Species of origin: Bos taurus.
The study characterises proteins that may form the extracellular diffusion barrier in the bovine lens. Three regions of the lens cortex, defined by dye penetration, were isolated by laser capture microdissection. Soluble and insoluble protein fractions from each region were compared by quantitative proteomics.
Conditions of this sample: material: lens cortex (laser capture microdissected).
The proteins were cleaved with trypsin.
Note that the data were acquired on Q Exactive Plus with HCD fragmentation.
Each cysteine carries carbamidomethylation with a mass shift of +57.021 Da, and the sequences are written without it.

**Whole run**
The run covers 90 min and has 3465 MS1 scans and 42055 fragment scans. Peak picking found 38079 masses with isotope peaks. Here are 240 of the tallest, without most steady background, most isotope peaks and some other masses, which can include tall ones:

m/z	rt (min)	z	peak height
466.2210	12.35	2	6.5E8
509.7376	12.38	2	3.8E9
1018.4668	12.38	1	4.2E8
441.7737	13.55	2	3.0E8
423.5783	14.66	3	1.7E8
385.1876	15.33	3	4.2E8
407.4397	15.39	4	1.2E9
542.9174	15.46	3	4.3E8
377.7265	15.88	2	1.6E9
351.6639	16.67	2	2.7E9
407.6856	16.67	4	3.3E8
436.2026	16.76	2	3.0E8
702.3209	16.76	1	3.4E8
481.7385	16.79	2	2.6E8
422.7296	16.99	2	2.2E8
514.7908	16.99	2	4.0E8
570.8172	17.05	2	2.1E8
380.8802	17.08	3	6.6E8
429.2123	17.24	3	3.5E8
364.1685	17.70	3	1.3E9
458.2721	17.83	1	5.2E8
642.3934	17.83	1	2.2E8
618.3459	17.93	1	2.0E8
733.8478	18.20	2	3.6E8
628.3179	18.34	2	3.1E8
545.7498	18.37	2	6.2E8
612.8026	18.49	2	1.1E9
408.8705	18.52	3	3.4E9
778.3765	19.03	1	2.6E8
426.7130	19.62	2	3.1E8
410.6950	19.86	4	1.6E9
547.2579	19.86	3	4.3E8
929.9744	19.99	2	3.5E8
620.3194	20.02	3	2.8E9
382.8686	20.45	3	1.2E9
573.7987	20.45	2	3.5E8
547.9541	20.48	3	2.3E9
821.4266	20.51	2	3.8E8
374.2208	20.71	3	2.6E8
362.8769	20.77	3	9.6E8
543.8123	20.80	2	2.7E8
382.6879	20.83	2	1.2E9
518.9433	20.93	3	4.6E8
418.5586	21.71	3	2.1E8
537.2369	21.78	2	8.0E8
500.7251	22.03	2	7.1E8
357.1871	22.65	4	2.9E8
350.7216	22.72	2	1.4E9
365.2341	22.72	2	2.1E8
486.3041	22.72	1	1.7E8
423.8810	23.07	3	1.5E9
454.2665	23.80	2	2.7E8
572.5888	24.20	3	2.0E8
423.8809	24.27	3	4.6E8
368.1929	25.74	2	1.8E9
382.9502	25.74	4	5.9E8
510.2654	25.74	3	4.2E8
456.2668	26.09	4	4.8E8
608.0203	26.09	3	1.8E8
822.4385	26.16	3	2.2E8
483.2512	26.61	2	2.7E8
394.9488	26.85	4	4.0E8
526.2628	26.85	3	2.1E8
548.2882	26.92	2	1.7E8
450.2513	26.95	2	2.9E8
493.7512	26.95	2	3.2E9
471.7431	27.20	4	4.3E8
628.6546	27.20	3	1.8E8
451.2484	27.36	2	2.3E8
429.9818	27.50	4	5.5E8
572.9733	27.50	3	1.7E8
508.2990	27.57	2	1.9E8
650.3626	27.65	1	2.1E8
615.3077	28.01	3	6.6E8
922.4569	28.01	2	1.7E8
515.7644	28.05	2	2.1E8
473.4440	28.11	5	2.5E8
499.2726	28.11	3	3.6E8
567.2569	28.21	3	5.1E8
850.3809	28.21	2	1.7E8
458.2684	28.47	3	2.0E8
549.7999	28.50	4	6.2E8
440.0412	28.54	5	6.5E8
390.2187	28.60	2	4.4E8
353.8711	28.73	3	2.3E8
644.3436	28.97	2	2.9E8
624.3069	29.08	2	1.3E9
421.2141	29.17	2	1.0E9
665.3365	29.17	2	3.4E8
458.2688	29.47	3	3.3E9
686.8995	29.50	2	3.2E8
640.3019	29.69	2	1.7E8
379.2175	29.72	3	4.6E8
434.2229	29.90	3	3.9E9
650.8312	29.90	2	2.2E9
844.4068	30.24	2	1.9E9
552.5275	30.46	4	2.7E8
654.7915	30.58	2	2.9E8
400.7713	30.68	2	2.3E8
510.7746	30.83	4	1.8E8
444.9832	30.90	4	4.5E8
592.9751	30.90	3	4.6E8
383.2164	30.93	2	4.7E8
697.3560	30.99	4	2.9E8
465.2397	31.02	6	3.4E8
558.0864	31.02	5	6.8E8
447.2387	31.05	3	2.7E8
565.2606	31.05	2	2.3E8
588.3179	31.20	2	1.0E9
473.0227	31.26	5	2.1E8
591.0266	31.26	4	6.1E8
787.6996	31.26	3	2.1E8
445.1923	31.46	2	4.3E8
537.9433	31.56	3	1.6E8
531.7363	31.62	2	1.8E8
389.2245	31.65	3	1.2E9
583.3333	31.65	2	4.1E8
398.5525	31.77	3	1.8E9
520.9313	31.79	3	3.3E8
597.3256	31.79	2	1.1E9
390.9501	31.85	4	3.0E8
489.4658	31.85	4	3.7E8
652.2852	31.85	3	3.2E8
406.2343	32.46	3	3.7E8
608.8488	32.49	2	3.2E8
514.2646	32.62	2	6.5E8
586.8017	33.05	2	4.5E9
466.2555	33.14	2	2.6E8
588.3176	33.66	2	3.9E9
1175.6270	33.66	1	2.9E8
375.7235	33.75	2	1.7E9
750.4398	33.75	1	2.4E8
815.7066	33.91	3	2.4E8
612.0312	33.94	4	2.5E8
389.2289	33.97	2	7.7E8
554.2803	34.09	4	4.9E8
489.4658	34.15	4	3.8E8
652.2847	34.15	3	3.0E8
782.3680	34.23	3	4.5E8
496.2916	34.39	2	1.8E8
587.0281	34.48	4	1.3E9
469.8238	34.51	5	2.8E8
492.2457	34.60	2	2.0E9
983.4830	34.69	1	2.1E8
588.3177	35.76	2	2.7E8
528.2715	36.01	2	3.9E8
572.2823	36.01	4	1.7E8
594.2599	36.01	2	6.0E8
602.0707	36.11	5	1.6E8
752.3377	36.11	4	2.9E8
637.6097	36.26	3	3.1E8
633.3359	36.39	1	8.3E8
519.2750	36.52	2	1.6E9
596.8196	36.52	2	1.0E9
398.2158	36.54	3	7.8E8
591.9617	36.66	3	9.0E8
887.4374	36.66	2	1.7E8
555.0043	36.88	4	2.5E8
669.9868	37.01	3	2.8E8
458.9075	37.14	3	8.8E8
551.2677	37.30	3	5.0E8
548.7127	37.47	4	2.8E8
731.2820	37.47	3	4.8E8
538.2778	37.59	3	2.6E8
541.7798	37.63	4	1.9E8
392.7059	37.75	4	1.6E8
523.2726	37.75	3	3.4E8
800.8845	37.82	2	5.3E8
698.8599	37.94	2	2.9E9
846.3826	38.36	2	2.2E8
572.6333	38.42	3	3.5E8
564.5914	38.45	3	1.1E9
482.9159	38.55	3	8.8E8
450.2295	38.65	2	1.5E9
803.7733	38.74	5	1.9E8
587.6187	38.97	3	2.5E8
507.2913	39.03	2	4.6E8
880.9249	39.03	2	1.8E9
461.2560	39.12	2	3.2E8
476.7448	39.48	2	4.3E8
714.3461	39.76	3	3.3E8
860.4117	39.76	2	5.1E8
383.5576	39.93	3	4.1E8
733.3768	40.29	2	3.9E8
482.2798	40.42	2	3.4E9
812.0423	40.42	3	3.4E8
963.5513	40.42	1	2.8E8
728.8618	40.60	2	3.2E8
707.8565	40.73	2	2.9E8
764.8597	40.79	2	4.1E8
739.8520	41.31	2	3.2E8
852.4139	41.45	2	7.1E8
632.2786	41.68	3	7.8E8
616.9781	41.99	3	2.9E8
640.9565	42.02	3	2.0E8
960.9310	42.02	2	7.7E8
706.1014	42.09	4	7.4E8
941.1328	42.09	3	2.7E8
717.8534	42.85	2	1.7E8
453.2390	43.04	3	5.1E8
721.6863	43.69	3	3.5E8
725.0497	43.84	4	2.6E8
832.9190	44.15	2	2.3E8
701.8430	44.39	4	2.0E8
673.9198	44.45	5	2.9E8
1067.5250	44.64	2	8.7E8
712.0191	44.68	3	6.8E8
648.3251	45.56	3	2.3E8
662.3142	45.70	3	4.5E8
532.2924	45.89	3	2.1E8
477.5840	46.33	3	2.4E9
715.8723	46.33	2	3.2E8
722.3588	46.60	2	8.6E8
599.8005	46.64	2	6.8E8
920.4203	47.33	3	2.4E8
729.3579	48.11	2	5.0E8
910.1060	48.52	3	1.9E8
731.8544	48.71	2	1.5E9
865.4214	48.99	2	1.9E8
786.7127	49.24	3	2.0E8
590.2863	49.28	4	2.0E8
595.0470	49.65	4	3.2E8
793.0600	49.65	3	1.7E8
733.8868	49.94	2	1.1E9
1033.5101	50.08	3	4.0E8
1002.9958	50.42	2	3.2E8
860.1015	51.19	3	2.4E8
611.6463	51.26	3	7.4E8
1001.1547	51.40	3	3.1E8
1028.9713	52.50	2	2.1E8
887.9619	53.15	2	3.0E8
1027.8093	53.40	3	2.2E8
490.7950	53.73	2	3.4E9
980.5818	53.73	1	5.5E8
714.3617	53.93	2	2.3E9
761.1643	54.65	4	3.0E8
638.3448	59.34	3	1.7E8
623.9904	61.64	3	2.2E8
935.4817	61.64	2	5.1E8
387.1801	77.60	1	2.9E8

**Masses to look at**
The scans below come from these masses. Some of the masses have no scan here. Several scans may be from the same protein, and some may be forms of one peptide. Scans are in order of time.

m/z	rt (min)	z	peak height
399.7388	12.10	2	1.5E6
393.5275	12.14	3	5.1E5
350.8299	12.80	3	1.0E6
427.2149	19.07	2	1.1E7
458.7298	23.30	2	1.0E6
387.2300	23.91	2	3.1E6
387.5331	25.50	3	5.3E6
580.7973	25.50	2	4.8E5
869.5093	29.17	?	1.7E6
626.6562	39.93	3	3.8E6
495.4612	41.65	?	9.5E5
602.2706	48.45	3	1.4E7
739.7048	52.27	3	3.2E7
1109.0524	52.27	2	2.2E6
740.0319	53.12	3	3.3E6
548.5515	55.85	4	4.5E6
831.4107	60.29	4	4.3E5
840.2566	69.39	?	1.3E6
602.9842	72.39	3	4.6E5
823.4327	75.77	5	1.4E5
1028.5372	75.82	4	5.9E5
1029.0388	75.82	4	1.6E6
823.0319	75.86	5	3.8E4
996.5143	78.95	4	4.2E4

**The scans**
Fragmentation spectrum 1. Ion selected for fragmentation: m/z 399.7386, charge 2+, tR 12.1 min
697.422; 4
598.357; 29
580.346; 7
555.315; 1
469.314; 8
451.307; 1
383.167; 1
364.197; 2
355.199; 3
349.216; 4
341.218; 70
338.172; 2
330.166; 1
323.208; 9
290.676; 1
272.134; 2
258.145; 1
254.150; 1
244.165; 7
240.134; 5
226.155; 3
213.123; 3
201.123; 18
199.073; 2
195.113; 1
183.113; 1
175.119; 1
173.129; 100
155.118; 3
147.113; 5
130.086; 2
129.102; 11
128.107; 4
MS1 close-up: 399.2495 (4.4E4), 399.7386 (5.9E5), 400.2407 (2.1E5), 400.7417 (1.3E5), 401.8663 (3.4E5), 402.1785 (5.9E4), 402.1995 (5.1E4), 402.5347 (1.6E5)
Fragment matches: 147.11 = y1 +K | 244.17 = y2 +P | 341.22 = y3 +P | 469.31 = y4 +K | 598.36 = y5 +E | 697.42 = y6 +V | 349.22 = y6++ | 201.12 = b2 +TV | 330.17 = b3 +E | 555.32 = b5 +KP | 129.10 = y1-H2O | 130.09 = y1-NH3 | 226.16 = y2-H2O | 323.21 = y3-H2O | 580.35 = y5-H2O | 290.68 = y5-H2O++ | 183.11 = b2-H2O | 173.13 = a2 | 195.11 = PP internal | 240.13 = EK-H2O internal | 258.15 = EK internal | 355.20 = EKP internal
Proposed sequence: TVEKPPK [secure]
From: Spectrin beta chain (SPTBN1, A0A3Q1MXU7)

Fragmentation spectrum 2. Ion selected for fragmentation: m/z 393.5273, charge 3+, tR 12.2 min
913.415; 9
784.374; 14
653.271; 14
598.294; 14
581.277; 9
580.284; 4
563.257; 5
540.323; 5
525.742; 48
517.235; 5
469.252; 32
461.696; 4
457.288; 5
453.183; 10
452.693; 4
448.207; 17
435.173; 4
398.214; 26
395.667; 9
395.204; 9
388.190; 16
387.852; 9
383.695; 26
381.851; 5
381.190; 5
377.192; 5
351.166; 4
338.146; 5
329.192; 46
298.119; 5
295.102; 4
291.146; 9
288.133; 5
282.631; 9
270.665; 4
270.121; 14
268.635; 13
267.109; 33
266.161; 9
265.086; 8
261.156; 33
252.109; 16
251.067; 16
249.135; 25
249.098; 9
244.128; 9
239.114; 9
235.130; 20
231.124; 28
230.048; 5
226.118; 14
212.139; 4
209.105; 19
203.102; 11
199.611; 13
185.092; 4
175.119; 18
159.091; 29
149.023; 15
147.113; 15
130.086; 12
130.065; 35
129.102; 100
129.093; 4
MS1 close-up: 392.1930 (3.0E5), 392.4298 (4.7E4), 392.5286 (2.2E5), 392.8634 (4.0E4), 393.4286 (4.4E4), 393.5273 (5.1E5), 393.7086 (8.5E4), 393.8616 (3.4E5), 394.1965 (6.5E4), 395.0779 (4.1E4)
Fragment matches: 147.11 = y1 +K | 261.16 = y2 +N | 398.21 = y3 +H | 199.61 = y3++ | 469.25 = y4 +A | 235.13 = y4++ | 598.29 = y5 +E | 784.37 = y6 +W | 913.42 = y7 +E | 525.74 = y8++ +H | 266.16 = b2 +KH | 395.20 = b3 +E | 291.15 = b4++ +W | 129.10 = y1-H2O | 130.09 = y1-NH3 | 244.13 = y2-NH3 | 381.19 = y3-NH3 | 580.28 = y5-H2O | 448.21 = y7-H2O++ | 249.14 = b2-NH3 | 377.19 = b3-H2O | 282.63 = b4-NH3++ | 387.85 = prec-NH3+++ | 209.11 = AH internal | 239.11 = HE-CO internal | 249.10 = HE-H2O internal | 252.11 = HN internal | 267.11 = HE internal | 338.15 = EAH internal | 159.09 = Imm-W
Proposed sequence: KHEWEAHNK [secure]
From: Spectrin beta chain (SPTBN1, A0A3Q1MXU7)

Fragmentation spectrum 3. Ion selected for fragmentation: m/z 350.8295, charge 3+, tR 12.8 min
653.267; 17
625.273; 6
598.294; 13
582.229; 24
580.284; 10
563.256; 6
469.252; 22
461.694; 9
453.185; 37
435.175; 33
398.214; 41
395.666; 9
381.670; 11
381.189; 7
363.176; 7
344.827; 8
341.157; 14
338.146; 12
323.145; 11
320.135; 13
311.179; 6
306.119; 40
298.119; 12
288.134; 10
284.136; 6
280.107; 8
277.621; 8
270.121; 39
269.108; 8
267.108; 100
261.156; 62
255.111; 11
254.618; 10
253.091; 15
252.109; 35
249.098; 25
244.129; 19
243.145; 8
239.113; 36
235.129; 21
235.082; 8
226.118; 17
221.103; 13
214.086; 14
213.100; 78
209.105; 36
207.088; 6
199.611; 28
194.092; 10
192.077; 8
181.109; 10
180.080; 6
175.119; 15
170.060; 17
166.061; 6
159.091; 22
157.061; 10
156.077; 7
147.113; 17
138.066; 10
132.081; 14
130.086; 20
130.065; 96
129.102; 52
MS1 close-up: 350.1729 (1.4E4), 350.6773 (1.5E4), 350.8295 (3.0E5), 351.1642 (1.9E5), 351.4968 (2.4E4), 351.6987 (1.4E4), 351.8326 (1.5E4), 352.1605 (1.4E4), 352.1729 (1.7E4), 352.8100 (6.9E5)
Compared with scan 2, the neutral mass is about 128.09 Da lighter. Shared peaks include that scan's y1, y2, y3, y3++, y4, y4++ and y5. Shifted by that mass: that scan's b3 to 267.11 (b2 here).
Fragment matches: 147.11 = y1 +K | 261.16 = y2 +N | 398.21 = y3 +H | 199.61 = y3++ | 469.25 = y4 +A | 235.13 = y4++ | 598.29 = y5 +E | 267.11 = b2 +HE | 453.19 = b3 +W | 582.23 = b4 +E | 653.27 = b5 +A | 395.67 = b6++ +H | 129.10 = y1-H2O | 130.09 = y1-NH3 | 243.15 = y2-H2O | 244.13 = y2-NH3 | 381.19 = y3-NH3 | 580.28 = y5-H2O | 249.10 = b2-H2O | 435.18 = b3-H2O | 239.11 = a2 | 625.27 = a5 | 344.83 = prec-H2O+++ | 252.11 = HN internal | 320.14 = EAH-H2O internal | 323.15 = AHN internal | 338.15 = EAH internal | 159.09 = Imm-W
Proposed sequence: HEWEAHNK [secure]
From: Spectrin beta chain (SPTBN1, A0A3Q1MXU7)

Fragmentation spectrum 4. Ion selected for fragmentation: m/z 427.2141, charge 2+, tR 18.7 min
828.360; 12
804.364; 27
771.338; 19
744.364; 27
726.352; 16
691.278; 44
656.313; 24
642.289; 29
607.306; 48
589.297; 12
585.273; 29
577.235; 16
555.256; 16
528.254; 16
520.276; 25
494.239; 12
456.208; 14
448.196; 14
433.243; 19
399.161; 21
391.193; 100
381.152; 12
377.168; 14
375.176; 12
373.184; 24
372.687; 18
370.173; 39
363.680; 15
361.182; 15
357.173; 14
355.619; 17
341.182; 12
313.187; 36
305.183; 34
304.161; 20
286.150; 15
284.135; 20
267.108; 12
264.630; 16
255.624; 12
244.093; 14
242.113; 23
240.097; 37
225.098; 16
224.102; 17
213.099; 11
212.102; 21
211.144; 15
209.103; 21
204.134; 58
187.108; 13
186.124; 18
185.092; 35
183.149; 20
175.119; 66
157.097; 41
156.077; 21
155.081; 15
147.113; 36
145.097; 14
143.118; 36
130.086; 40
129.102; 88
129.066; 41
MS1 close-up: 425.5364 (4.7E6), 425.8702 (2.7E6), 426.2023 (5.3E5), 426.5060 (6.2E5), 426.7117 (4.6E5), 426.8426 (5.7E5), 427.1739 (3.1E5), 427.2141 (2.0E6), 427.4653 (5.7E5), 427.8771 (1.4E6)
Fragment matches: 175.12 = y1 +R | 304.16 = y2 +E | 391.19 = y3 +S | 186.12 = b2 +KG | 286.15 = y2-H2O | 373.18 = y3-H2O
Proposed sequence: KGNYSER [outside chance]
From: Histone H2A (H2AC25, A0AAA9SRF4), if the peptide is right

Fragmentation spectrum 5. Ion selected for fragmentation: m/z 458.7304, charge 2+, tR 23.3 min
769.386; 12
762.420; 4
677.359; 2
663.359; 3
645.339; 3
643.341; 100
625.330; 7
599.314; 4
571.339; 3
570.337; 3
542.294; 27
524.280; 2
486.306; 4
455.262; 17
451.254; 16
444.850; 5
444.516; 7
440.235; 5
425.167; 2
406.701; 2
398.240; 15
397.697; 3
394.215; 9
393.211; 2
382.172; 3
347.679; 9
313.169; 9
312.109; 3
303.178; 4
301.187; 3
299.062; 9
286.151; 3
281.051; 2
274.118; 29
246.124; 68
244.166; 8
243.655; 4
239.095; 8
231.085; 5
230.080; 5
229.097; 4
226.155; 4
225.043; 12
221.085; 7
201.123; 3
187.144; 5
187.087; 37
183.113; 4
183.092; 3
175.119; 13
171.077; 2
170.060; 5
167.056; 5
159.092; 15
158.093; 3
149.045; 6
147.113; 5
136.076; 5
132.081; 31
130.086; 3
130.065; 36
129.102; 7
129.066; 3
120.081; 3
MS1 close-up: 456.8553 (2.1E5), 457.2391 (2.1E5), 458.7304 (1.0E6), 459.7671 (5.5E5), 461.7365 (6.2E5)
Fragment matches: 147.11 = y1 +K | 244.17 = y2 +P | 301.19 = y3 +G | 398.24 = y4 +P | 455.26 = y5 +G | 542.29 = y6 +S | 643.34 = y7 +T | 274.12 = b2 +SW | 129.10 = y1-H2O | 130.09 = y1-NH3 | 226.16 = y2-H2O | 524.28 = y6-H2O | 625.33 = y7-H2O | 313.17 = y7-H2O++ | 406.70 = y8-NH3++ | 246.12 = a2 | 159.09 = Imm-W
Proposed sequence: SWTSGPGPK [secure]
From: Small integral membrane protein 26 (A0A3Q1M7N8)

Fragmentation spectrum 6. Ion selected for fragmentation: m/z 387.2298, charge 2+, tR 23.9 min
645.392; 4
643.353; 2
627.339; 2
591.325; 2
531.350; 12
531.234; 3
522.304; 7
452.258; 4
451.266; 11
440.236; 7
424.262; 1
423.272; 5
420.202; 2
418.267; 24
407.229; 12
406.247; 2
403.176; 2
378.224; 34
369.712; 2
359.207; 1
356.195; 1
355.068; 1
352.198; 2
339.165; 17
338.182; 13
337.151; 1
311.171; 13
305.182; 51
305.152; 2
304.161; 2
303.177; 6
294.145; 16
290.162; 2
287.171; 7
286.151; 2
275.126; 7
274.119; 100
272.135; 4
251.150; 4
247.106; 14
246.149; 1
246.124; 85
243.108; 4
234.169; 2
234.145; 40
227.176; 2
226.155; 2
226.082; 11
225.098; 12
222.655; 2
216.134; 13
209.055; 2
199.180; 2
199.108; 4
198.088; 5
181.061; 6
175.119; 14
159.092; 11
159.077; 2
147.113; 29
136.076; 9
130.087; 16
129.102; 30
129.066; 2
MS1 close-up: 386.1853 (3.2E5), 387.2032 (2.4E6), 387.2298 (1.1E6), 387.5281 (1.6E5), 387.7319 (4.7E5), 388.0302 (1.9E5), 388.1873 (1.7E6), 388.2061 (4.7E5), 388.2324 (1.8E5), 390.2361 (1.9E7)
Fragment matches: 147.11 = y1 +K | 234.15 = y2 +S | 305.18 = y3 +A | 418.27 = y4 +L | 531.35 = y5 +L | 645.39 = y6 +N | 243.11 = b2 +QN | 356.20 = b3 +L | 627.34 = b6 +LAS | 129.10 = y1-H2O | 130.09 = y1-NH3 | 216.13 = y2-H2O | 287.17 = y3-H2O | 225.10 = b2-H2O | 226.08 = b2-NH3 | 338.18 = b3-H2O | 339.17 = b3-NH3 | 451.27 = b4-H2O | 522.30 = b5-H2O | 378.22 = prec-H2O++ | 159.08 = AS internal | 199.18 = LL-CO internal | 227.18 = LL internal
Proposed sequence: QNLLASK [secure]
From: Spectrin beta chain (SPTBN1, A0A3Q1MXU7)

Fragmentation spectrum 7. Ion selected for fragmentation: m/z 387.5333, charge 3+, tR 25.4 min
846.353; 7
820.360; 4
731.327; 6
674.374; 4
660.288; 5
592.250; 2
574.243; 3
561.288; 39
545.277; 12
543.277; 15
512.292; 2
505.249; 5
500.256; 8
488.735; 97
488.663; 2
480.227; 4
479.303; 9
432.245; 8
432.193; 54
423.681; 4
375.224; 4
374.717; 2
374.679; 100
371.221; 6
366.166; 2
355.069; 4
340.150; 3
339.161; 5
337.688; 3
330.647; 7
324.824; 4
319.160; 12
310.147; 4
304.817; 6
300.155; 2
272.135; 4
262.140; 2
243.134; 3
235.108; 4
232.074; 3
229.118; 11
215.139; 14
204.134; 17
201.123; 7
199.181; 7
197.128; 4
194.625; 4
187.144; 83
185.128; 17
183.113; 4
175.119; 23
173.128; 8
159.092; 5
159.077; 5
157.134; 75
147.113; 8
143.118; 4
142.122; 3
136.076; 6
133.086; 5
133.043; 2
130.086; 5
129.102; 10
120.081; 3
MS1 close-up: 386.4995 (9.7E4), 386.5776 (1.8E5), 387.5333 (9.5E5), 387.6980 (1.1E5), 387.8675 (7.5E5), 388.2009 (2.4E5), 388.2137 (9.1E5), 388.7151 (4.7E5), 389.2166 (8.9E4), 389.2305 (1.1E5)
Fragment matches: 175.12 = y1 +R | 194.63 = y3++ +GR | 339.16 = y5++ +CE | 374.68 = y6++ +A | 432.19 = y7++ +D | 488.74 = y8++ +L | 545.28 = y9++ +L | 185.13 = b2 +AL | 500.26 = y4-NH3 | 660.29 = y5-NH3 | 330.65 = y5-NH3++ | 731.33 = y6-NH3 | 366.17 = y6-NH3++ | 846.35 = y7-NH3 | 423.68 = y7-NH3++ | 480.23 = y8-NH3++ | 157.13 = a2 | 201.12 = LD-CO internal | 229.12 = LD internal | 232.07 = AC internal | 300.16 = LDA internal | 133.04 = Imm-C(cam)
Proposed sequence: ALLDACEGRR [secure]
From: Spectrin beta chain (SPTBN1, A0A3Q1MXU7)
Looks chimeric with: TIELDGK (2+), giving 147.11 = y1 | 204.13 = y2 | 215.14 = b2 | 319.16 = y3 | 432.25 = y4 | 561.29 = y5 | 674.37 = y6

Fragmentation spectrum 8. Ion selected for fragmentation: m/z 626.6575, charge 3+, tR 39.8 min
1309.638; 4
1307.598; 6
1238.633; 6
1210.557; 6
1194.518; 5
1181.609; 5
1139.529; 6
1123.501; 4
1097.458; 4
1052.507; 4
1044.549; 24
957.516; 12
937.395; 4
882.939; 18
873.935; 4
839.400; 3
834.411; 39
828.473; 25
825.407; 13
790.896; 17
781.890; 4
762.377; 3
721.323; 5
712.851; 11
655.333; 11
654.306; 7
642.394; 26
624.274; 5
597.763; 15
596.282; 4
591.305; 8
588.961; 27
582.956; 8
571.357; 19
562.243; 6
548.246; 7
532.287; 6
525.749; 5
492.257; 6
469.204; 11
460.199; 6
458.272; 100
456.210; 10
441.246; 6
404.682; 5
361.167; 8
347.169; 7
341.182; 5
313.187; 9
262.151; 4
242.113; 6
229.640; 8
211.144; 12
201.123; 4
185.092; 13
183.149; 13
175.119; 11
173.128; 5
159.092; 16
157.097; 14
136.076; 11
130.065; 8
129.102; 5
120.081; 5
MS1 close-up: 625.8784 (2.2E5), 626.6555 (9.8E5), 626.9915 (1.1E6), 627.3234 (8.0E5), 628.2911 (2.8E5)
Fragment matches: 175.12 = y1 +R | 262.15 = y2 +S | 458.27 = y4 +PV | 229.64 = y4++ | 571.36 = y5 +I | 642.39 = y6 +A | 828.47 = y7 +W | 957.52 = y8 +E | 1044.55 = y9 +S | 1181.61 = y10 +H | 591.31 = y10++ | 1238.63 = y11 +G | 655.33 = y12++ +A | 712.85 = y13++ +D | 762.38 = y14++ +V | 790.90 = y15++ +G | 882.94 = y17++ +PS | 588.96 = y17+++ | 211.14 = b2 +IP | 834.41 = b9 | 525.75 = b11++ +SE | 1307.60 = b13 +WA | 654.31 = b13++ | 441.25 = y4-NH3 | 313.19 = y6-NH3++ | 781.89 = y15-H2O++ | 825.41 = y16-H2O++ | 873.94 = y17-H2O++ | 183.15 = a2 | 129.10 = GV-CO internal | 157.10 = GV internal | 185.09 = PS internal | 242.11 = PSG internal | 341.18 = PSGV internal | 456.21 = PSGVD internal | 159.09 = Imm-W
Proposed sequence: IPSGVDAGHSEWAIPVSR [favoured]

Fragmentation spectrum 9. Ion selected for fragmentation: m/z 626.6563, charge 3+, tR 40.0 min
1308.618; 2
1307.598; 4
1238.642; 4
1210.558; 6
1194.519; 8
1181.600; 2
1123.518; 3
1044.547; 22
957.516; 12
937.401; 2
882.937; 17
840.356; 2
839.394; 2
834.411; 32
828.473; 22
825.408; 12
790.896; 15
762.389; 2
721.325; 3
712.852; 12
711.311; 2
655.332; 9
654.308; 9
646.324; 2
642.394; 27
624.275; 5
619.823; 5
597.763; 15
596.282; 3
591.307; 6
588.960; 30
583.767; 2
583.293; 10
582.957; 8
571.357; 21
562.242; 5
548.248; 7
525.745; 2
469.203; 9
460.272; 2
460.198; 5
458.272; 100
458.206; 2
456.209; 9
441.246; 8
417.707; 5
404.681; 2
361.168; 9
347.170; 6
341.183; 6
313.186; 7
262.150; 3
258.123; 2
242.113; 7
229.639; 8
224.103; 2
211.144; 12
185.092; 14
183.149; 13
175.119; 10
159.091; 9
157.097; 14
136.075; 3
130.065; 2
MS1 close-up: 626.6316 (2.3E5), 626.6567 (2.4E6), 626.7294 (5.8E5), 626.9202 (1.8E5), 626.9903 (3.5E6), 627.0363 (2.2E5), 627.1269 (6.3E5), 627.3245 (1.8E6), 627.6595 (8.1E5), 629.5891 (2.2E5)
Fragment matches: 175.12 = y1 +R | 262.15 = y2 +S | 458.27 = y4 +PV | 229.64 = y4++ | 571.36 = y5 +I | 642.39 = y6 +A | 828.47 = y7 +W | 957.52 = y8 +E | 1044.55 = y9 +S | 1181.60 = y10 +H | 591.31 = y10++ | 1238.64 = y11 +G | 619.82 = y11++ | 655.33 = y12++ +A | 712.85 = y13++ +D | 762.39 = y14++ +V | 790.90 = y15++ +G | 882.94 = y17++ +PS | 588.96 = y17+++ | 211.14 = b2 +IP | 834.41 = b9 | 417.71 = b9++ | 525.75 = b11++ +SE | 1307.60 = b13 +WA | 654.31 = b13++ | 441.25 = y4-NH3 | 313.19 = y6-NH3++ | 646.32 = y12-H2O++ | 825.41 = y16-H2O++ | 183.15 = a2 | 157.10 = GV internal | 185.09 = PS internal | 224.10 = PSG-H2O internal | 242.11 = PSG internal | 258.12 = WA internal | 341.18 = PSGV internal | 456.21 = PSGVD internal | 159.09 = Imm-W
Proposed sequence: IPSGVDAGHSEWAIPVSR [favoured]

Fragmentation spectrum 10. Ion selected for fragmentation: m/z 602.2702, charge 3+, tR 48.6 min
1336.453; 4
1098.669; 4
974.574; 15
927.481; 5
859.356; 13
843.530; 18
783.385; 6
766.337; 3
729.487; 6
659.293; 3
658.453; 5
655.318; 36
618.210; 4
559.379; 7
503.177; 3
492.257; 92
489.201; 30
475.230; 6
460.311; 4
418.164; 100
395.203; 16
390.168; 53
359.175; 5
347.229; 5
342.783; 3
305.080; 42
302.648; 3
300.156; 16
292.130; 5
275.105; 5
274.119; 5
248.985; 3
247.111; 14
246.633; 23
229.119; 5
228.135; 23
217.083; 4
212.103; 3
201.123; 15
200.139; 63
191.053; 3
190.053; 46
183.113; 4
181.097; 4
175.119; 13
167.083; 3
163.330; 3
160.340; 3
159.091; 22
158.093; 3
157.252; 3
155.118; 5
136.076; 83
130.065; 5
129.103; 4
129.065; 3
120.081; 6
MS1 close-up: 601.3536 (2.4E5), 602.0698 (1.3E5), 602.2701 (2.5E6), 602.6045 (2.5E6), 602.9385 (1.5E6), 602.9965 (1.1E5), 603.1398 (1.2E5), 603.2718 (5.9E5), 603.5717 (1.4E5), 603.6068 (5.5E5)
Fragment matches: -
Proposed sequence: no reliable match

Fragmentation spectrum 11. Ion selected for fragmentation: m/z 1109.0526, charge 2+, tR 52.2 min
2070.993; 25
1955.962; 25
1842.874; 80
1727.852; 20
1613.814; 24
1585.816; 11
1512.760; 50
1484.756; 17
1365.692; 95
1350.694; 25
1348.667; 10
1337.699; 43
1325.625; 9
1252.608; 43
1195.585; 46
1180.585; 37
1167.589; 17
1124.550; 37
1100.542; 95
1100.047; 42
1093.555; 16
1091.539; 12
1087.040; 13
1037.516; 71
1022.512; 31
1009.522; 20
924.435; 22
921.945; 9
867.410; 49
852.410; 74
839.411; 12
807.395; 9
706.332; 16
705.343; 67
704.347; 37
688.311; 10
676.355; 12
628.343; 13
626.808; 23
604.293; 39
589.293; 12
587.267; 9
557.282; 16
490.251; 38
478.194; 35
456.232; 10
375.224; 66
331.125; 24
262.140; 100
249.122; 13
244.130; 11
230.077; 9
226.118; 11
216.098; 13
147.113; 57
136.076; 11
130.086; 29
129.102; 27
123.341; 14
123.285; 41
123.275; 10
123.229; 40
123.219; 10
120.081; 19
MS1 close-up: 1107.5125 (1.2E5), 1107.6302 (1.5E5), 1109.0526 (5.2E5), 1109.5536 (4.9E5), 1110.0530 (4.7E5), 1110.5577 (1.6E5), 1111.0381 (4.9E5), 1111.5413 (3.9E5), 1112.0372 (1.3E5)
Fragment matches: 147.11 = y1 +K | 262.14 = y2 +D | 375.22 = y3 +I | 490.25 = y4 +D | 604.29 = y5 +N | 705.34 = y6 +T | 852.41 = y7 +F | 1022.51 = y9 +GI | 1093.56 = y10 +A | 1180.59 = y11 +S | 1350.69 = y13 +GL | 456.23 = b4 | 557.28 = b5 +T | 704.35 = b6 +F | 867.41 = b7 +Y | 924.44 = b8 +G | 1037.52 = b9 +L | 1124.55 = b10 +S | 1195.59 = b11 +A | 1252.61 = b12 +G | 626.81 = b12++ | 1365.69 = b13 +I | 1512.76 = b14 +F | 1613.81 = b15 +T | 1727.85 = b16 +N | 1842.87 = b17 +D | 921.95 = b17++ | 1955.96 = b18 +I | 2070.99 = b19 +D | 129.10 = y1-H2O | 130.09 = y1-NH3 | 244.13 = y2-H2O | 587.27 = y5-NH3 | 688.31 = y6-NH3 | 589.29 = b11-H2O++ | 1348.67 = b13-NH3 | 676.36 = a6 | 839.41 = a7 | 1009.52 = a9 | 1167.59 = a11 | 1337.70 = a13 | 1484.76 = a14 | 1585.82 = a15 | 1100.05 = prec-H2O++ | 1100.54 = prec-NH3++ | 216.10 = NT internal | 230.08 = ND internal | 249.12 = TF internal | 331.13 = TND internal | 478.19 = FTND internal | 120.08 = Imm-F | 136.08 = Imm-Y
Proposed sequence: RANNTFYGLSAGIFTNDIDK [secure]
From: Aldehyde dehydrogenase 1A1 (ALDH1A1, P48644)

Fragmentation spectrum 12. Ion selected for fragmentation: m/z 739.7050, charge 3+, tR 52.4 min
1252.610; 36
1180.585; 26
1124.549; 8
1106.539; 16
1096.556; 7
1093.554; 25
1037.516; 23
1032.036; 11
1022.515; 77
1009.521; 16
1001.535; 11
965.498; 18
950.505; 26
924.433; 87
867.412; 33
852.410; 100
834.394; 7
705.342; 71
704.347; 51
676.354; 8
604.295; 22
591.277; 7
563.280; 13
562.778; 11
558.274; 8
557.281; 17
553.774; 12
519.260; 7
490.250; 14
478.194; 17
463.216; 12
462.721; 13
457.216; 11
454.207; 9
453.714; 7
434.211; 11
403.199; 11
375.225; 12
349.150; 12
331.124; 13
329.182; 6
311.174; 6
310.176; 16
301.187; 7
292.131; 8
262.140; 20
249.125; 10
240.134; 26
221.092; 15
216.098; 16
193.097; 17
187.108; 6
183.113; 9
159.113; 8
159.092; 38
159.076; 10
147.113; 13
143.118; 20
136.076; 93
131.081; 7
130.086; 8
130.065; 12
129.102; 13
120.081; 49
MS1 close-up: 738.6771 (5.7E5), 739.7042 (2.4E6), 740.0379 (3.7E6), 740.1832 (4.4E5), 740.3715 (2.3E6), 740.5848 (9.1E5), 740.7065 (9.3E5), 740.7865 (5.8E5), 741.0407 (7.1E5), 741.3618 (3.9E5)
The same neutral mass as scan 11, in a different charge state and at about the same time. Shared peaks include scan 11's y3, y4, y5, y6, y7, y9, y10 and y11.
Fragment matches: 147.11 = y1 +K | 262.14 = y2 +D | 375.23 = y3 +I | 490.25 = y4 +D | 604.30 = y5 +N | 705.34 = y6 +T | 852.41 = y7 +F | 965.50 = y8 +I | 1022.52 = y9 +G | 1093.55 = y10 +A | 1180.59 = y11 +S | 557.28 = b5 | 704.35 = b6 +F | 867.41 = b7 +Y | 434.21 = b7++ | 924.43 = b8 +G | 462.72 = b8++ | 1037.52 = b9 +L | 519.26 = b9++ | 1124.55 = b10 +S | 562.78 = b10++ | 1252.61 = b12 +AG | 129.10 = y1-H2O | 130.09 = y1-NH3 | 834.39 = y7-H2O | 453.71 = b8-H2O++ | 454.21 = b8-NH3++ | 1106.54 = b10-H2O | 553.77 = b10-H2O++ | 676.35 = a6 | 1009.52 = a9 | 1096.56 = a10 | 131.08 = SA-CO internal | 159.08 = SA internal | 193.10 = YG-CO internal | 216.10 = NT internal | 221.09 = YG internal | 249.13 = TF internal | 329.18 = GLSA internal | 331.12 = TND internal | 478.19 = FTND internal | 120.08 = Imm-F | 136.08 = Imm-Y | 563.28 = b10++ isotope
Proposed sequence: RANNTFYGLSAGIFTNDIDK [secure]
From: Aldehyde dehydrogenase 1A1 (ALDH1A1, P48644)

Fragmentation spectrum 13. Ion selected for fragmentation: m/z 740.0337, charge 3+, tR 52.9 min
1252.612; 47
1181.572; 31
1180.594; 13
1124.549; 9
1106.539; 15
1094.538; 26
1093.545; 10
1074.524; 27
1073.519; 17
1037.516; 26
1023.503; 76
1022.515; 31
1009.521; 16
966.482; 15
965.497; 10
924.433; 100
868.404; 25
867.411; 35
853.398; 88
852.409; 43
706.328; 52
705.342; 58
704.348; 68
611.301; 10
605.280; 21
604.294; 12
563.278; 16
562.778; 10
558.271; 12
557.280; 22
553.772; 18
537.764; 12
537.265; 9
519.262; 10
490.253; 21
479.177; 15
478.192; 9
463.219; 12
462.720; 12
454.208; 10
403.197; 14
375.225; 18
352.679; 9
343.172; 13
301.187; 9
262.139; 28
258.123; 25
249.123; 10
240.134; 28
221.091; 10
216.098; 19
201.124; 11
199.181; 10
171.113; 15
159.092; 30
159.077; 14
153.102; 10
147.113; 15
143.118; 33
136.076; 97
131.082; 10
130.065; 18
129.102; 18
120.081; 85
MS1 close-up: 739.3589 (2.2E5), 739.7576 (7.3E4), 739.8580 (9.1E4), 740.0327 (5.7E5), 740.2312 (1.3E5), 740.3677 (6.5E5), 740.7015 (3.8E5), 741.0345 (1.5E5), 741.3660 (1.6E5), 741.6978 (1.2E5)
Compared with scan 12, the neutral mass is about 0.99 Da heavier. Shared peaks include that scan's b9++, b10, b10++, b12, y1, y2, y3 and y4. Shifted by that mass: scan 12's y5 to 605.28, y6 to 706.33, y7 to 853.40, y8 to 966.48, y9 to 1023.50.
Fragment matches: 147.11 = y1 +K | 262.14 = y2 +D | 375.23 = y3 +I | 490.25 = y4 +D | 605.28 = y5 +N(+0.98) | 706.33 = y6 +T | 853.40 = y7 +F | 966.48 = y8 +I | 1023.50 = y9 +G | 1094.54 = y10 +A | 1181.57 = y11 +S | 557.28 = b5 | 704.35 = b6 +F | 352.68 = b6++ | 867.41 = b7 +Y | 924.43 = b8 +G | 462.72 = b8++ | 1037.52 = b9 +L | 519.26 = b9++ | 1124.55 = b10 +S | 562.78 = b10++ | 1252.61 = b12 +AG | 129.10 = y1-H2O | 454.21 = b8-NH3++ | 1106.54 = b10-H2O | 553.77 = b10-H2O++ | 1009.52 = a9 | 131.08 = SA-CO internal | 143.12 = GL-CO internal | 159.08 = SA internal | 171.11 = GL internal | 201.12 = LS internal | 216.10 = NT internal | 221.09 = YG internal | 249.12 = TF internal | 479.18 = FTN(+0.98)D internal | 120.08 = Imm-F | 136.08 = Imm-Y | 463.22 = b8++ isotope
Proposed sequence: RANNTFYGLSAGIFTN(+0.98)DIDK [probable]
From: Aldehyde dehydrogenase 1A1 (ALDH1A1, P48644)

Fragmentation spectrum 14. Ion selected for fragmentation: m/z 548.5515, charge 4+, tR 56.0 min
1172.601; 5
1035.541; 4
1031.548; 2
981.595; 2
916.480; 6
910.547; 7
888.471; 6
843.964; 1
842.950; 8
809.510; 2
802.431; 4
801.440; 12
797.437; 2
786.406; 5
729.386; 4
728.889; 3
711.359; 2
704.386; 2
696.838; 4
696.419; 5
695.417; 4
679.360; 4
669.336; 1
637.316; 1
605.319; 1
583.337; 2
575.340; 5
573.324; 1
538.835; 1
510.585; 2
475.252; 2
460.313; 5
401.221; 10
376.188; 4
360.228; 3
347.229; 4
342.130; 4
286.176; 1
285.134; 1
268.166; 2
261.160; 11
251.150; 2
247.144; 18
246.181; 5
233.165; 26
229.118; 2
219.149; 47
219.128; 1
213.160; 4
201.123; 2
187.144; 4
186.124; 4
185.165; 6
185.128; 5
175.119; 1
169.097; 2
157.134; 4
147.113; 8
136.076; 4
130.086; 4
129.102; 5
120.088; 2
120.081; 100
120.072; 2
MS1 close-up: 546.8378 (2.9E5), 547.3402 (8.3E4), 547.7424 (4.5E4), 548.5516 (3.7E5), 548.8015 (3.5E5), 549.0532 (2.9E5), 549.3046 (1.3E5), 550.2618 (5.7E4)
Fragment matches: -
Proposed sequence: unknown

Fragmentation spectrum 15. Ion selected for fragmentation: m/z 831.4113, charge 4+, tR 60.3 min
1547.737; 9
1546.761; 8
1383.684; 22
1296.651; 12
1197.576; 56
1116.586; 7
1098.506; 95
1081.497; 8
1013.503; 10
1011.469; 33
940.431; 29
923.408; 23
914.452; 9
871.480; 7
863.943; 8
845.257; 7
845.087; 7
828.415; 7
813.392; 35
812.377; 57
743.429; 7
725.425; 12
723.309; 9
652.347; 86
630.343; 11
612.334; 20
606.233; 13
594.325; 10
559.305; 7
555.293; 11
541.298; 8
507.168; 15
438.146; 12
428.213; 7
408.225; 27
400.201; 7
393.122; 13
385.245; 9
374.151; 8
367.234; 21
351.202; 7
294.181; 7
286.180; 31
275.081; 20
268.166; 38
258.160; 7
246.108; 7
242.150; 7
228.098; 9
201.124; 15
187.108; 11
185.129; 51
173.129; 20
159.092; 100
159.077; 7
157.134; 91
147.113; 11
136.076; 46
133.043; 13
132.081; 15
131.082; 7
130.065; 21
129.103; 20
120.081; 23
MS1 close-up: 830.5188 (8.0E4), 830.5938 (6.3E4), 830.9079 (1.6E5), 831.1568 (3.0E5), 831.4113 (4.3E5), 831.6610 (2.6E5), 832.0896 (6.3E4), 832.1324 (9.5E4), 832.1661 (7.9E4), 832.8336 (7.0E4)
Fragment matches: 147.11 = y1 +K | 294.18 = y2 +F | 351.20 = y3 +G | 408.23 = y4 +G | 555.29 = y5 +F | 652.35 = y6 +P | 812.38 = y7 +C | 940.43 = y8 +Q | 1011.47 = y9 +A | 1098.51 = y10 +S | 1197.58 = y11 +V | 1296.65 = y12 +V | 1383.68 = y13 +S | 1546.76 = y14 +Y | 185.13 = b2 +AI | 286.18 = b3 +T | 385.25 = b4 +V | 559.31 = b6 +SS | 630.34 = b7 +A | 743.43 = b8 +L | 871.48 = b9 +Q | 1116.59 = b12 +SGT | 129.10 = y1-H2O | 923.41 = y8-NH3 | 268.17 = b3-H2O | 367.23 = b4-H2O | 541.30 = b6-H2O | 612.33 = b7-H2O | 725.43 = b8-H2O | 157.13 = a2 | 131.08 = SA-CO internal | 159.08 = SA internal | 173.13 = TV-CO internal | 187.11 = VS internal | 201.12 = TV internal | 228.10 = SSA-H2O internal | 242.15 = LQ internal | 246.11 = SSA internal | 275.08 = NC internal | 374.15 = VNC internal | 400.20 = WVN internal | 438.15 = NCY internal | 120.08 = Imm-F | 133.04 = Imm-C(cam) | 136.08 = Imm-Y | 159.09 = Imm-W
Proposed sequence: AITVSSALQSGTVWVNCYSVVSAQCPFGGFK isolated at M+2 [secure]
From: Aldehyde dehydrogenase 1A1 (ALDH1A1, P48644)

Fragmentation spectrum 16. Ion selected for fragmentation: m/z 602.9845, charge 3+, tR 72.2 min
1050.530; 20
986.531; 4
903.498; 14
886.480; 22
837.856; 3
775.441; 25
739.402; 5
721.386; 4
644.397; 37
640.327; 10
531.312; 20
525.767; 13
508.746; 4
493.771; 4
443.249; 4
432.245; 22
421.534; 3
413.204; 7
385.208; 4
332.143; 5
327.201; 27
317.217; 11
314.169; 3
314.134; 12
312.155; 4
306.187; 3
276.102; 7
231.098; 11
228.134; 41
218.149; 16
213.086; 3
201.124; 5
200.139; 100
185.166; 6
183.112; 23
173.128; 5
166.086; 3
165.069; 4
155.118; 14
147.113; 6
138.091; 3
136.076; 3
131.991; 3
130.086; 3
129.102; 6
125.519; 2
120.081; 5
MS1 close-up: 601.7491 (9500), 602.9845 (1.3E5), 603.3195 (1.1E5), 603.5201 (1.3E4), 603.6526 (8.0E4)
Fragment matches: 147.11 = y1 +K | 218.15 = y2 +A | 317.22 = y3 +V | 432.25 = y4 +D | 531.31 = y5 +V | 644.40 = y6 +L | 775.44 = y7 +M | 903.50 = y8 +Q | 1050.53 = y9 +M(+15.99) | 525.77 = y9++ | 228.13 = b2 +NL | 327.20 = b3 +V | 129.10 = y1-H2O | 130.09 = y1-NH3 | 201.12 = y2-NH3 | 443.25 = y8-H2O++ | 986.53 = y9-CH4SO | 493.77 = y9-CH4SO++ | 640.33 = b6-H2O | 739.40 = b7-H2O | 200.14 = a2 | 213.09 = TE-H2O internal | 231.10 = TE internal | 276.10 = M(+15.99)Q internal | 314.13 = TET-H2O internal | 314.17 = VDV internal | 332.14 = TET internal | 385.21 = VDVA internal
Proposed sequence: NLVTETVM(+15.99)QMLVDVAK [secure]
From: Glucose-6-phosphate isomerase (GPI, Q3ZBD7)

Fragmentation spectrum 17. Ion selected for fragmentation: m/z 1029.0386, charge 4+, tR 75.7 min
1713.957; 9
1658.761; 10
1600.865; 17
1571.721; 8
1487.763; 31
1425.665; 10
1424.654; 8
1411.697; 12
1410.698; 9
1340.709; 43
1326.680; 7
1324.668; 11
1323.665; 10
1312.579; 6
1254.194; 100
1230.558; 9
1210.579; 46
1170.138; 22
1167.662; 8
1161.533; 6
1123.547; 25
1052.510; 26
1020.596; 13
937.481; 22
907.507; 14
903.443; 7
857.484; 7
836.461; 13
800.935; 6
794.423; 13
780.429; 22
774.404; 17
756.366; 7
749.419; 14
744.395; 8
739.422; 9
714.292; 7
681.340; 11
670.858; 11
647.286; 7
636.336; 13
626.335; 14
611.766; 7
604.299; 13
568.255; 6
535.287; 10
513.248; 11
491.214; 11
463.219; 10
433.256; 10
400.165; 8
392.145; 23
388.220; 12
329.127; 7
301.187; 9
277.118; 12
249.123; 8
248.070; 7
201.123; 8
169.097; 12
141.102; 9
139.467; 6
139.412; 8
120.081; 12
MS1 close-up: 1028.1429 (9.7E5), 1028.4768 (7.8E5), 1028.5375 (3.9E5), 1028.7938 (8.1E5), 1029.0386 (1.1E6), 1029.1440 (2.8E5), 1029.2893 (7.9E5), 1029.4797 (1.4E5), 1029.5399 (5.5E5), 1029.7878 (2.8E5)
Fragment matches: 1340.71 = y11 | 670.86 = y11++ | 1487.76 = y12 +F | 744.40 = y12++ | 1600.87 = y13 +L | 800.94 = y13++ | 1713.96 = y14 +L | 857.48 = y14++ | 1170.14 = y20++ | 780.43 = y20+++ | 1254.19 = y22++ +PA | 836.46 = y22+++ | 277.12 = b2 +FE | 392.15 = b3 +D | 491.21 = b4 +V | 604.30 = b5 +L | 774.40 = b7 +GL | 903.44 = b8 +E | 1161.53 = b10 +EE | 433.26 = y3-NH3 | 1230.56 = b11-H2O | 249.12 = a2 | 463.22 = a4 | 141.10 = PA-CO internal | 169.10 = PA internal | 201.12 = SL internal | 329.13 = PAC internal | 400.17 = APAC internal | 513.25 = PACAL internal | 568.26 = PAPACA internal | 626.34 = PACALL internal | 120.08 = Imm-F
Proposed sequence: FEDVLGLEEESLGSVPAPACALLLLFPLTAQHENFRK isolated at M+2 [probable]
From: a variant or close relative of Ubiquitin carboxyl-terminal hydrolase isozyme L1 (UCHL1, P23356)

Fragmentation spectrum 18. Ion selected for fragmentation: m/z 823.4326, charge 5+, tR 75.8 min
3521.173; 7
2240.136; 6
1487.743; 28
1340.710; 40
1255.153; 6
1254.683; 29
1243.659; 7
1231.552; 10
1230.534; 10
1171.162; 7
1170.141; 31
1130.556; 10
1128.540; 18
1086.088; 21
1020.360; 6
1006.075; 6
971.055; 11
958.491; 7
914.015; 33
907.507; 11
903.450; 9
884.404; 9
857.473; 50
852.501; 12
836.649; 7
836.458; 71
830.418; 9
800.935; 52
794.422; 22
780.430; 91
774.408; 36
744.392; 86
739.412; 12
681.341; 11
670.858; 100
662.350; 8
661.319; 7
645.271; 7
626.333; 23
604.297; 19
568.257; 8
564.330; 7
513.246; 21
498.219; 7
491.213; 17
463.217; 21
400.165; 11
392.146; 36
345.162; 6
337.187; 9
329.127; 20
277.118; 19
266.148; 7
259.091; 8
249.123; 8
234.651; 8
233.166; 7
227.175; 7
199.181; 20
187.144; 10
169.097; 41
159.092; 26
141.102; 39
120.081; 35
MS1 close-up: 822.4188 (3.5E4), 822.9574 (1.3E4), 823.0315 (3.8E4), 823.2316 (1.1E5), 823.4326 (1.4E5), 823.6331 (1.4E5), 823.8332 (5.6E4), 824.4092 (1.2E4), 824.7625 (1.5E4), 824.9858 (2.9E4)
Fragment matches: 564.33 = y4 | 830.42 = y6 +HE | 958.49 = y7 +Q | 1130.56 = y9 +TA | 1243.66 = y10 +L | 1340.71 = y11 +P | 670.86 = y11++ | 744.39 = y12++ +F | 800.94 = y13++ +L | 857.47 = y14++ +L | 914.02 = y15++ +L | 1006.08 = y17++ +AL | 1086.09 = y18++ +C | 1170.14 = y20++ +PA | 780.43 = y20+++ | 836.46 = y22+++ +PA | 277.12 = b2 +FE | 392.15 = b3 +D | 491.21 = b4 +V | 604.30 = b5 +L | 661.32 = b6 +G | 774.41 = b7 +L | 903.45 = b8 +E | 662.35 = y11-NH3++ | 1230.53 = b11-H2O | 249.12 = a2 | 463.22 = a4 | 141.10 = PA-CO internal | 169.10 = PA internal | 199.18 = LL-CO internal | 227.18 = LL internal | 259.09 = EE internal | 266.15 = PAP internal | 329.13 = PAC internal | 337.19 = PAPA internal | 345.16 = CAL internal | 400.17 = APAC internal | 513.25 = PACAL internal | 568.26 = PAPACA internal | 626.33 = PACALL internal | 120.08 = Imm-F
Proposed sequence: FEDVLGLEEESLGSVPAPACALLLLFPLTAQHENFRK isolated at M+2 [secure]
From: a variant or close relative of Ubiquitin carboxyl-terminal hydrolase isozyme L1 (UCHL1, P23356)

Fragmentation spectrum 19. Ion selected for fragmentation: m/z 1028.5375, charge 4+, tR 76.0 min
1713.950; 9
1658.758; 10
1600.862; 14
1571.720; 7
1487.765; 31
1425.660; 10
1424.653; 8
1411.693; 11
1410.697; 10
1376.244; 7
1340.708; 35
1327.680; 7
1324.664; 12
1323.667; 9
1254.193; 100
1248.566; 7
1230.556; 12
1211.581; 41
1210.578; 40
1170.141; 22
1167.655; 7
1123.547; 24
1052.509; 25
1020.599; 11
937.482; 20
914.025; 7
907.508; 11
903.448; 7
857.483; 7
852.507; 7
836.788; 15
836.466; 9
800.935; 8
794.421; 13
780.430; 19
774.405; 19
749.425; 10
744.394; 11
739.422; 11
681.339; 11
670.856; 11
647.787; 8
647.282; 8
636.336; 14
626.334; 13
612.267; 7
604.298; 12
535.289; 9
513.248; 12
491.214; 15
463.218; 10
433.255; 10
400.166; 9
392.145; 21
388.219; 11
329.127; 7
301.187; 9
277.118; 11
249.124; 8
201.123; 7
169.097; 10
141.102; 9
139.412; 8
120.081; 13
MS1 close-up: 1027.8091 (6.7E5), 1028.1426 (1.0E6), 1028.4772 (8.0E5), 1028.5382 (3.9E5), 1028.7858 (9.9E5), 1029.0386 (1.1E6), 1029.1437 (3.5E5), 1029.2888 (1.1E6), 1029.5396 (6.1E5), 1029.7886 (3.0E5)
Fragment matches: 1340.71 = y11 | 670.86 = y11++ | 1487.77 = y12 +F | 744.39 = y12++ | 1600.86 = y13 +L | 800.94 = y13++ | 1713.95 = y14 +L | 857.48 = y14++ | 914.03 = y15++ +L | 1170.14 = y20++ | 780.43 = y20+++ | 1254.19 = y22++ +PA | 836.47 = y22+++ | 277.12 = b2 +FE | 392.15 = b3 +D | 491.21 = b4 +V | 604.30 = b5 +L | 774.41 = b7 +GL | 903.45 = b8 +E | 1248.57 = b11 +EES | 433.26 = y3-NH3 | 1230.56 = b11-H2O | 249.12 = a2 | 463.22 = a4 | 141.10 = PA-CO internal | 169.10 = PA internal | 201.12 = SL internal | 329.13 = PAC internal | 400.17 = APAC internal | 513.25 = PACAL internal | 626.33 = PACALL internal | 120.08 = Imm-F
Proposed sequence: FEDVLGLEEESLGSVPAPACALLLLFPLTAQHENFRK [probable]
From: a variant or close relative of Ubiquitin carboxyl-terminal hydrolase isozyme L1 (UCHL1, P23356)

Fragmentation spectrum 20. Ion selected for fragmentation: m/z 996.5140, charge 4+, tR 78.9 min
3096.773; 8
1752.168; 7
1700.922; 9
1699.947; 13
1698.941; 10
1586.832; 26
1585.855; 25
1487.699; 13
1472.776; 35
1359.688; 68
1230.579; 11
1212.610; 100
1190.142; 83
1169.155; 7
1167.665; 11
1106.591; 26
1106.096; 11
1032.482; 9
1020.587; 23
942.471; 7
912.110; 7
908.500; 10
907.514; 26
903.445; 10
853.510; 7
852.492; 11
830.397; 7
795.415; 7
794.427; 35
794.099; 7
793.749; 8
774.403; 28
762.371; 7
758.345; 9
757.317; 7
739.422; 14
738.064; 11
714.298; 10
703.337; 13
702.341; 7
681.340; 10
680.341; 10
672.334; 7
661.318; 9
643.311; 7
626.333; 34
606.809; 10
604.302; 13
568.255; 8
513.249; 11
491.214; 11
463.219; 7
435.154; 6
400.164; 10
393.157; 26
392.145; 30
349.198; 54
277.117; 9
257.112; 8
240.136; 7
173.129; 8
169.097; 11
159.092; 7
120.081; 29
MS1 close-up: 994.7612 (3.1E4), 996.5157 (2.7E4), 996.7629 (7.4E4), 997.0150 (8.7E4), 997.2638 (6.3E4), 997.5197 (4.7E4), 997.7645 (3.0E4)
Compared with scan 19, this peptide measures about 128.09 Da lighter. The peaks in common include that scan's b2, b3, b4, b5, b7 and b8. Shifted by that mass, divided by the ion's charge: scan 19's y11 to 1212.61 (y10 here), y11++ to 606.81 (y10++ here), y12 to 1359.69 (y11 here), y12++ to 680.34 (y11++ here), y13 to 1472.78 (y12 here).
Fragment matches: 702.34 = y5 | 830.40 = y6 +Q | 1212.61 = y10 | 606.81 = y10++ | 1359.69 = y11 +F | 680.34 = y11++ | 1472.78 = y12 +L | 1585.86 = y13 +L | 1698.94 = y14 +L | 1106.10 = y19++ | 1190.14 = y21++ +PA | 793.75 = y21+++ | 277.12 = b2 +FE | 392.15 = b3 +D | 491.21 = b4 +V | 604.30 = b5 +L | 661.32 = b6 +G | 774.40 = b7 +L | 903.45 = b8 +E | 1032.48 = b9 +E | 643.31 = b6-H2O | 1487.70 = b14-H2O | 463.22 = a4 | 169.10 = PA internal | 240.14 = APA internal | 400.16 = APAC internal | 513.25 = PACAL internal | 568.26 = PAPACA internal | 626.33 = PACALL internal | 120.08 = Imm-F | 1106.59 = y19++ isotope | 1699.95 = y14 isotope
Proposed sequence: FEDVLGLEEESLGSVPAPACALLLLFPLTAQHENFR [probable]
From: a variant or close relative of Ubiquitin carboxyl-terminal hydrolase isozyme L1 (UCHL1, P23356)

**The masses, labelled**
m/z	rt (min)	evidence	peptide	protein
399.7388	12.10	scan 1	TVEKPPK	SPTBN1
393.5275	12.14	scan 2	KHEWEAHNK	SPTBN1
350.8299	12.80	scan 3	HEWEAHNK	SPTBN1
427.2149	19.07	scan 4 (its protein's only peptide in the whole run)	KGNYSER (only a guess)	H2AC25, if the peptide is right (rests on one peptide)
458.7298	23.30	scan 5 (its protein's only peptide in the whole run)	SWTSGPGPK	Small integral membrane protein 26 (A0A3Q1M7N8) (rests on one peptide)
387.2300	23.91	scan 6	QNLLASK	SPTBN1
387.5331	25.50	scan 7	ALLDACEGRR	SPTBN1
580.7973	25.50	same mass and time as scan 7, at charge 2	ALLDACEGRR	SPTBN1
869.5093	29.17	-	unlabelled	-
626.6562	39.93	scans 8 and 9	IPSGVDAGHSEWAIPVSR (uncertain)	-
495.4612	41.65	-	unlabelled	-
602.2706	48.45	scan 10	unlabelled	-
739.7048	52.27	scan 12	RANNTFYGLSAGIFTNDIDK	ALDH1A1
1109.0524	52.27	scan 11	RANNTFYGLSAGIFTNDIDK	ALDH1A1
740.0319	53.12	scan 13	RANNTFYGLSAGIFTN(+0.98)DIDK	ALDH1A1
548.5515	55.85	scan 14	unlabelled	-
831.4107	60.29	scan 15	AITVSSALQSGTVWVNCYSVVSAQCPFGGFK isolated at M+2	ALDH1A1
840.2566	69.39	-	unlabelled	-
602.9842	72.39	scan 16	NLVTETVM(+15.99)QMLVDVAK	GPI
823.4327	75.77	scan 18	FEDVLGLEEESLGSVPAPACALLLLFPLTAQHENFRK isolated at M+2	a variant or close relative of UCHL1
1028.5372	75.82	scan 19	FEDVLGLEEESLGSVPAPACALLLLFPLTAQHENFRK	a variant or close relative of UCHL1
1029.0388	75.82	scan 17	FEDVLGLEEESLGSVPAPACALLLLFPLTAQHENFRK isolated at M+2	a variant or close relative of UCHL1
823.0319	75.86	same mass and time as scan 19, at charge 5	FEDVLGLEEESLGSVPAPACALLLLFPLTAQHENFRK	a variant or close relative of UCHL1
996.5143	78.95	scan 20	FEDVLGLEEESLGSVPAPACALLLLFPLTAQHENFR	a variant or close relative of UCHL1

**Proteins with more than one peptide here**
- Scans 1, 2, 3, 6 and 7: 5 peptides of Spectrin beta chain (SPTBN1, A0A3Q1MXU7). These scans cover residues 349-355, 1479-1485, 1894-1903 and 2206-2214 of its 2363 residues.
- Scans 11, 12, 13 and 15: 2 peptides of Aldehyde dehydrogenase 1A1 (ALDH1A1, P48644). These scans cover residues 420-470 of its 501 residues.
- Scans 17, 18, 19 and 20: 2 peptides of Ubiquitin carboxyl-terminal hydrolase isozyme L1 (UCHL1, P23356) or of its close relatives.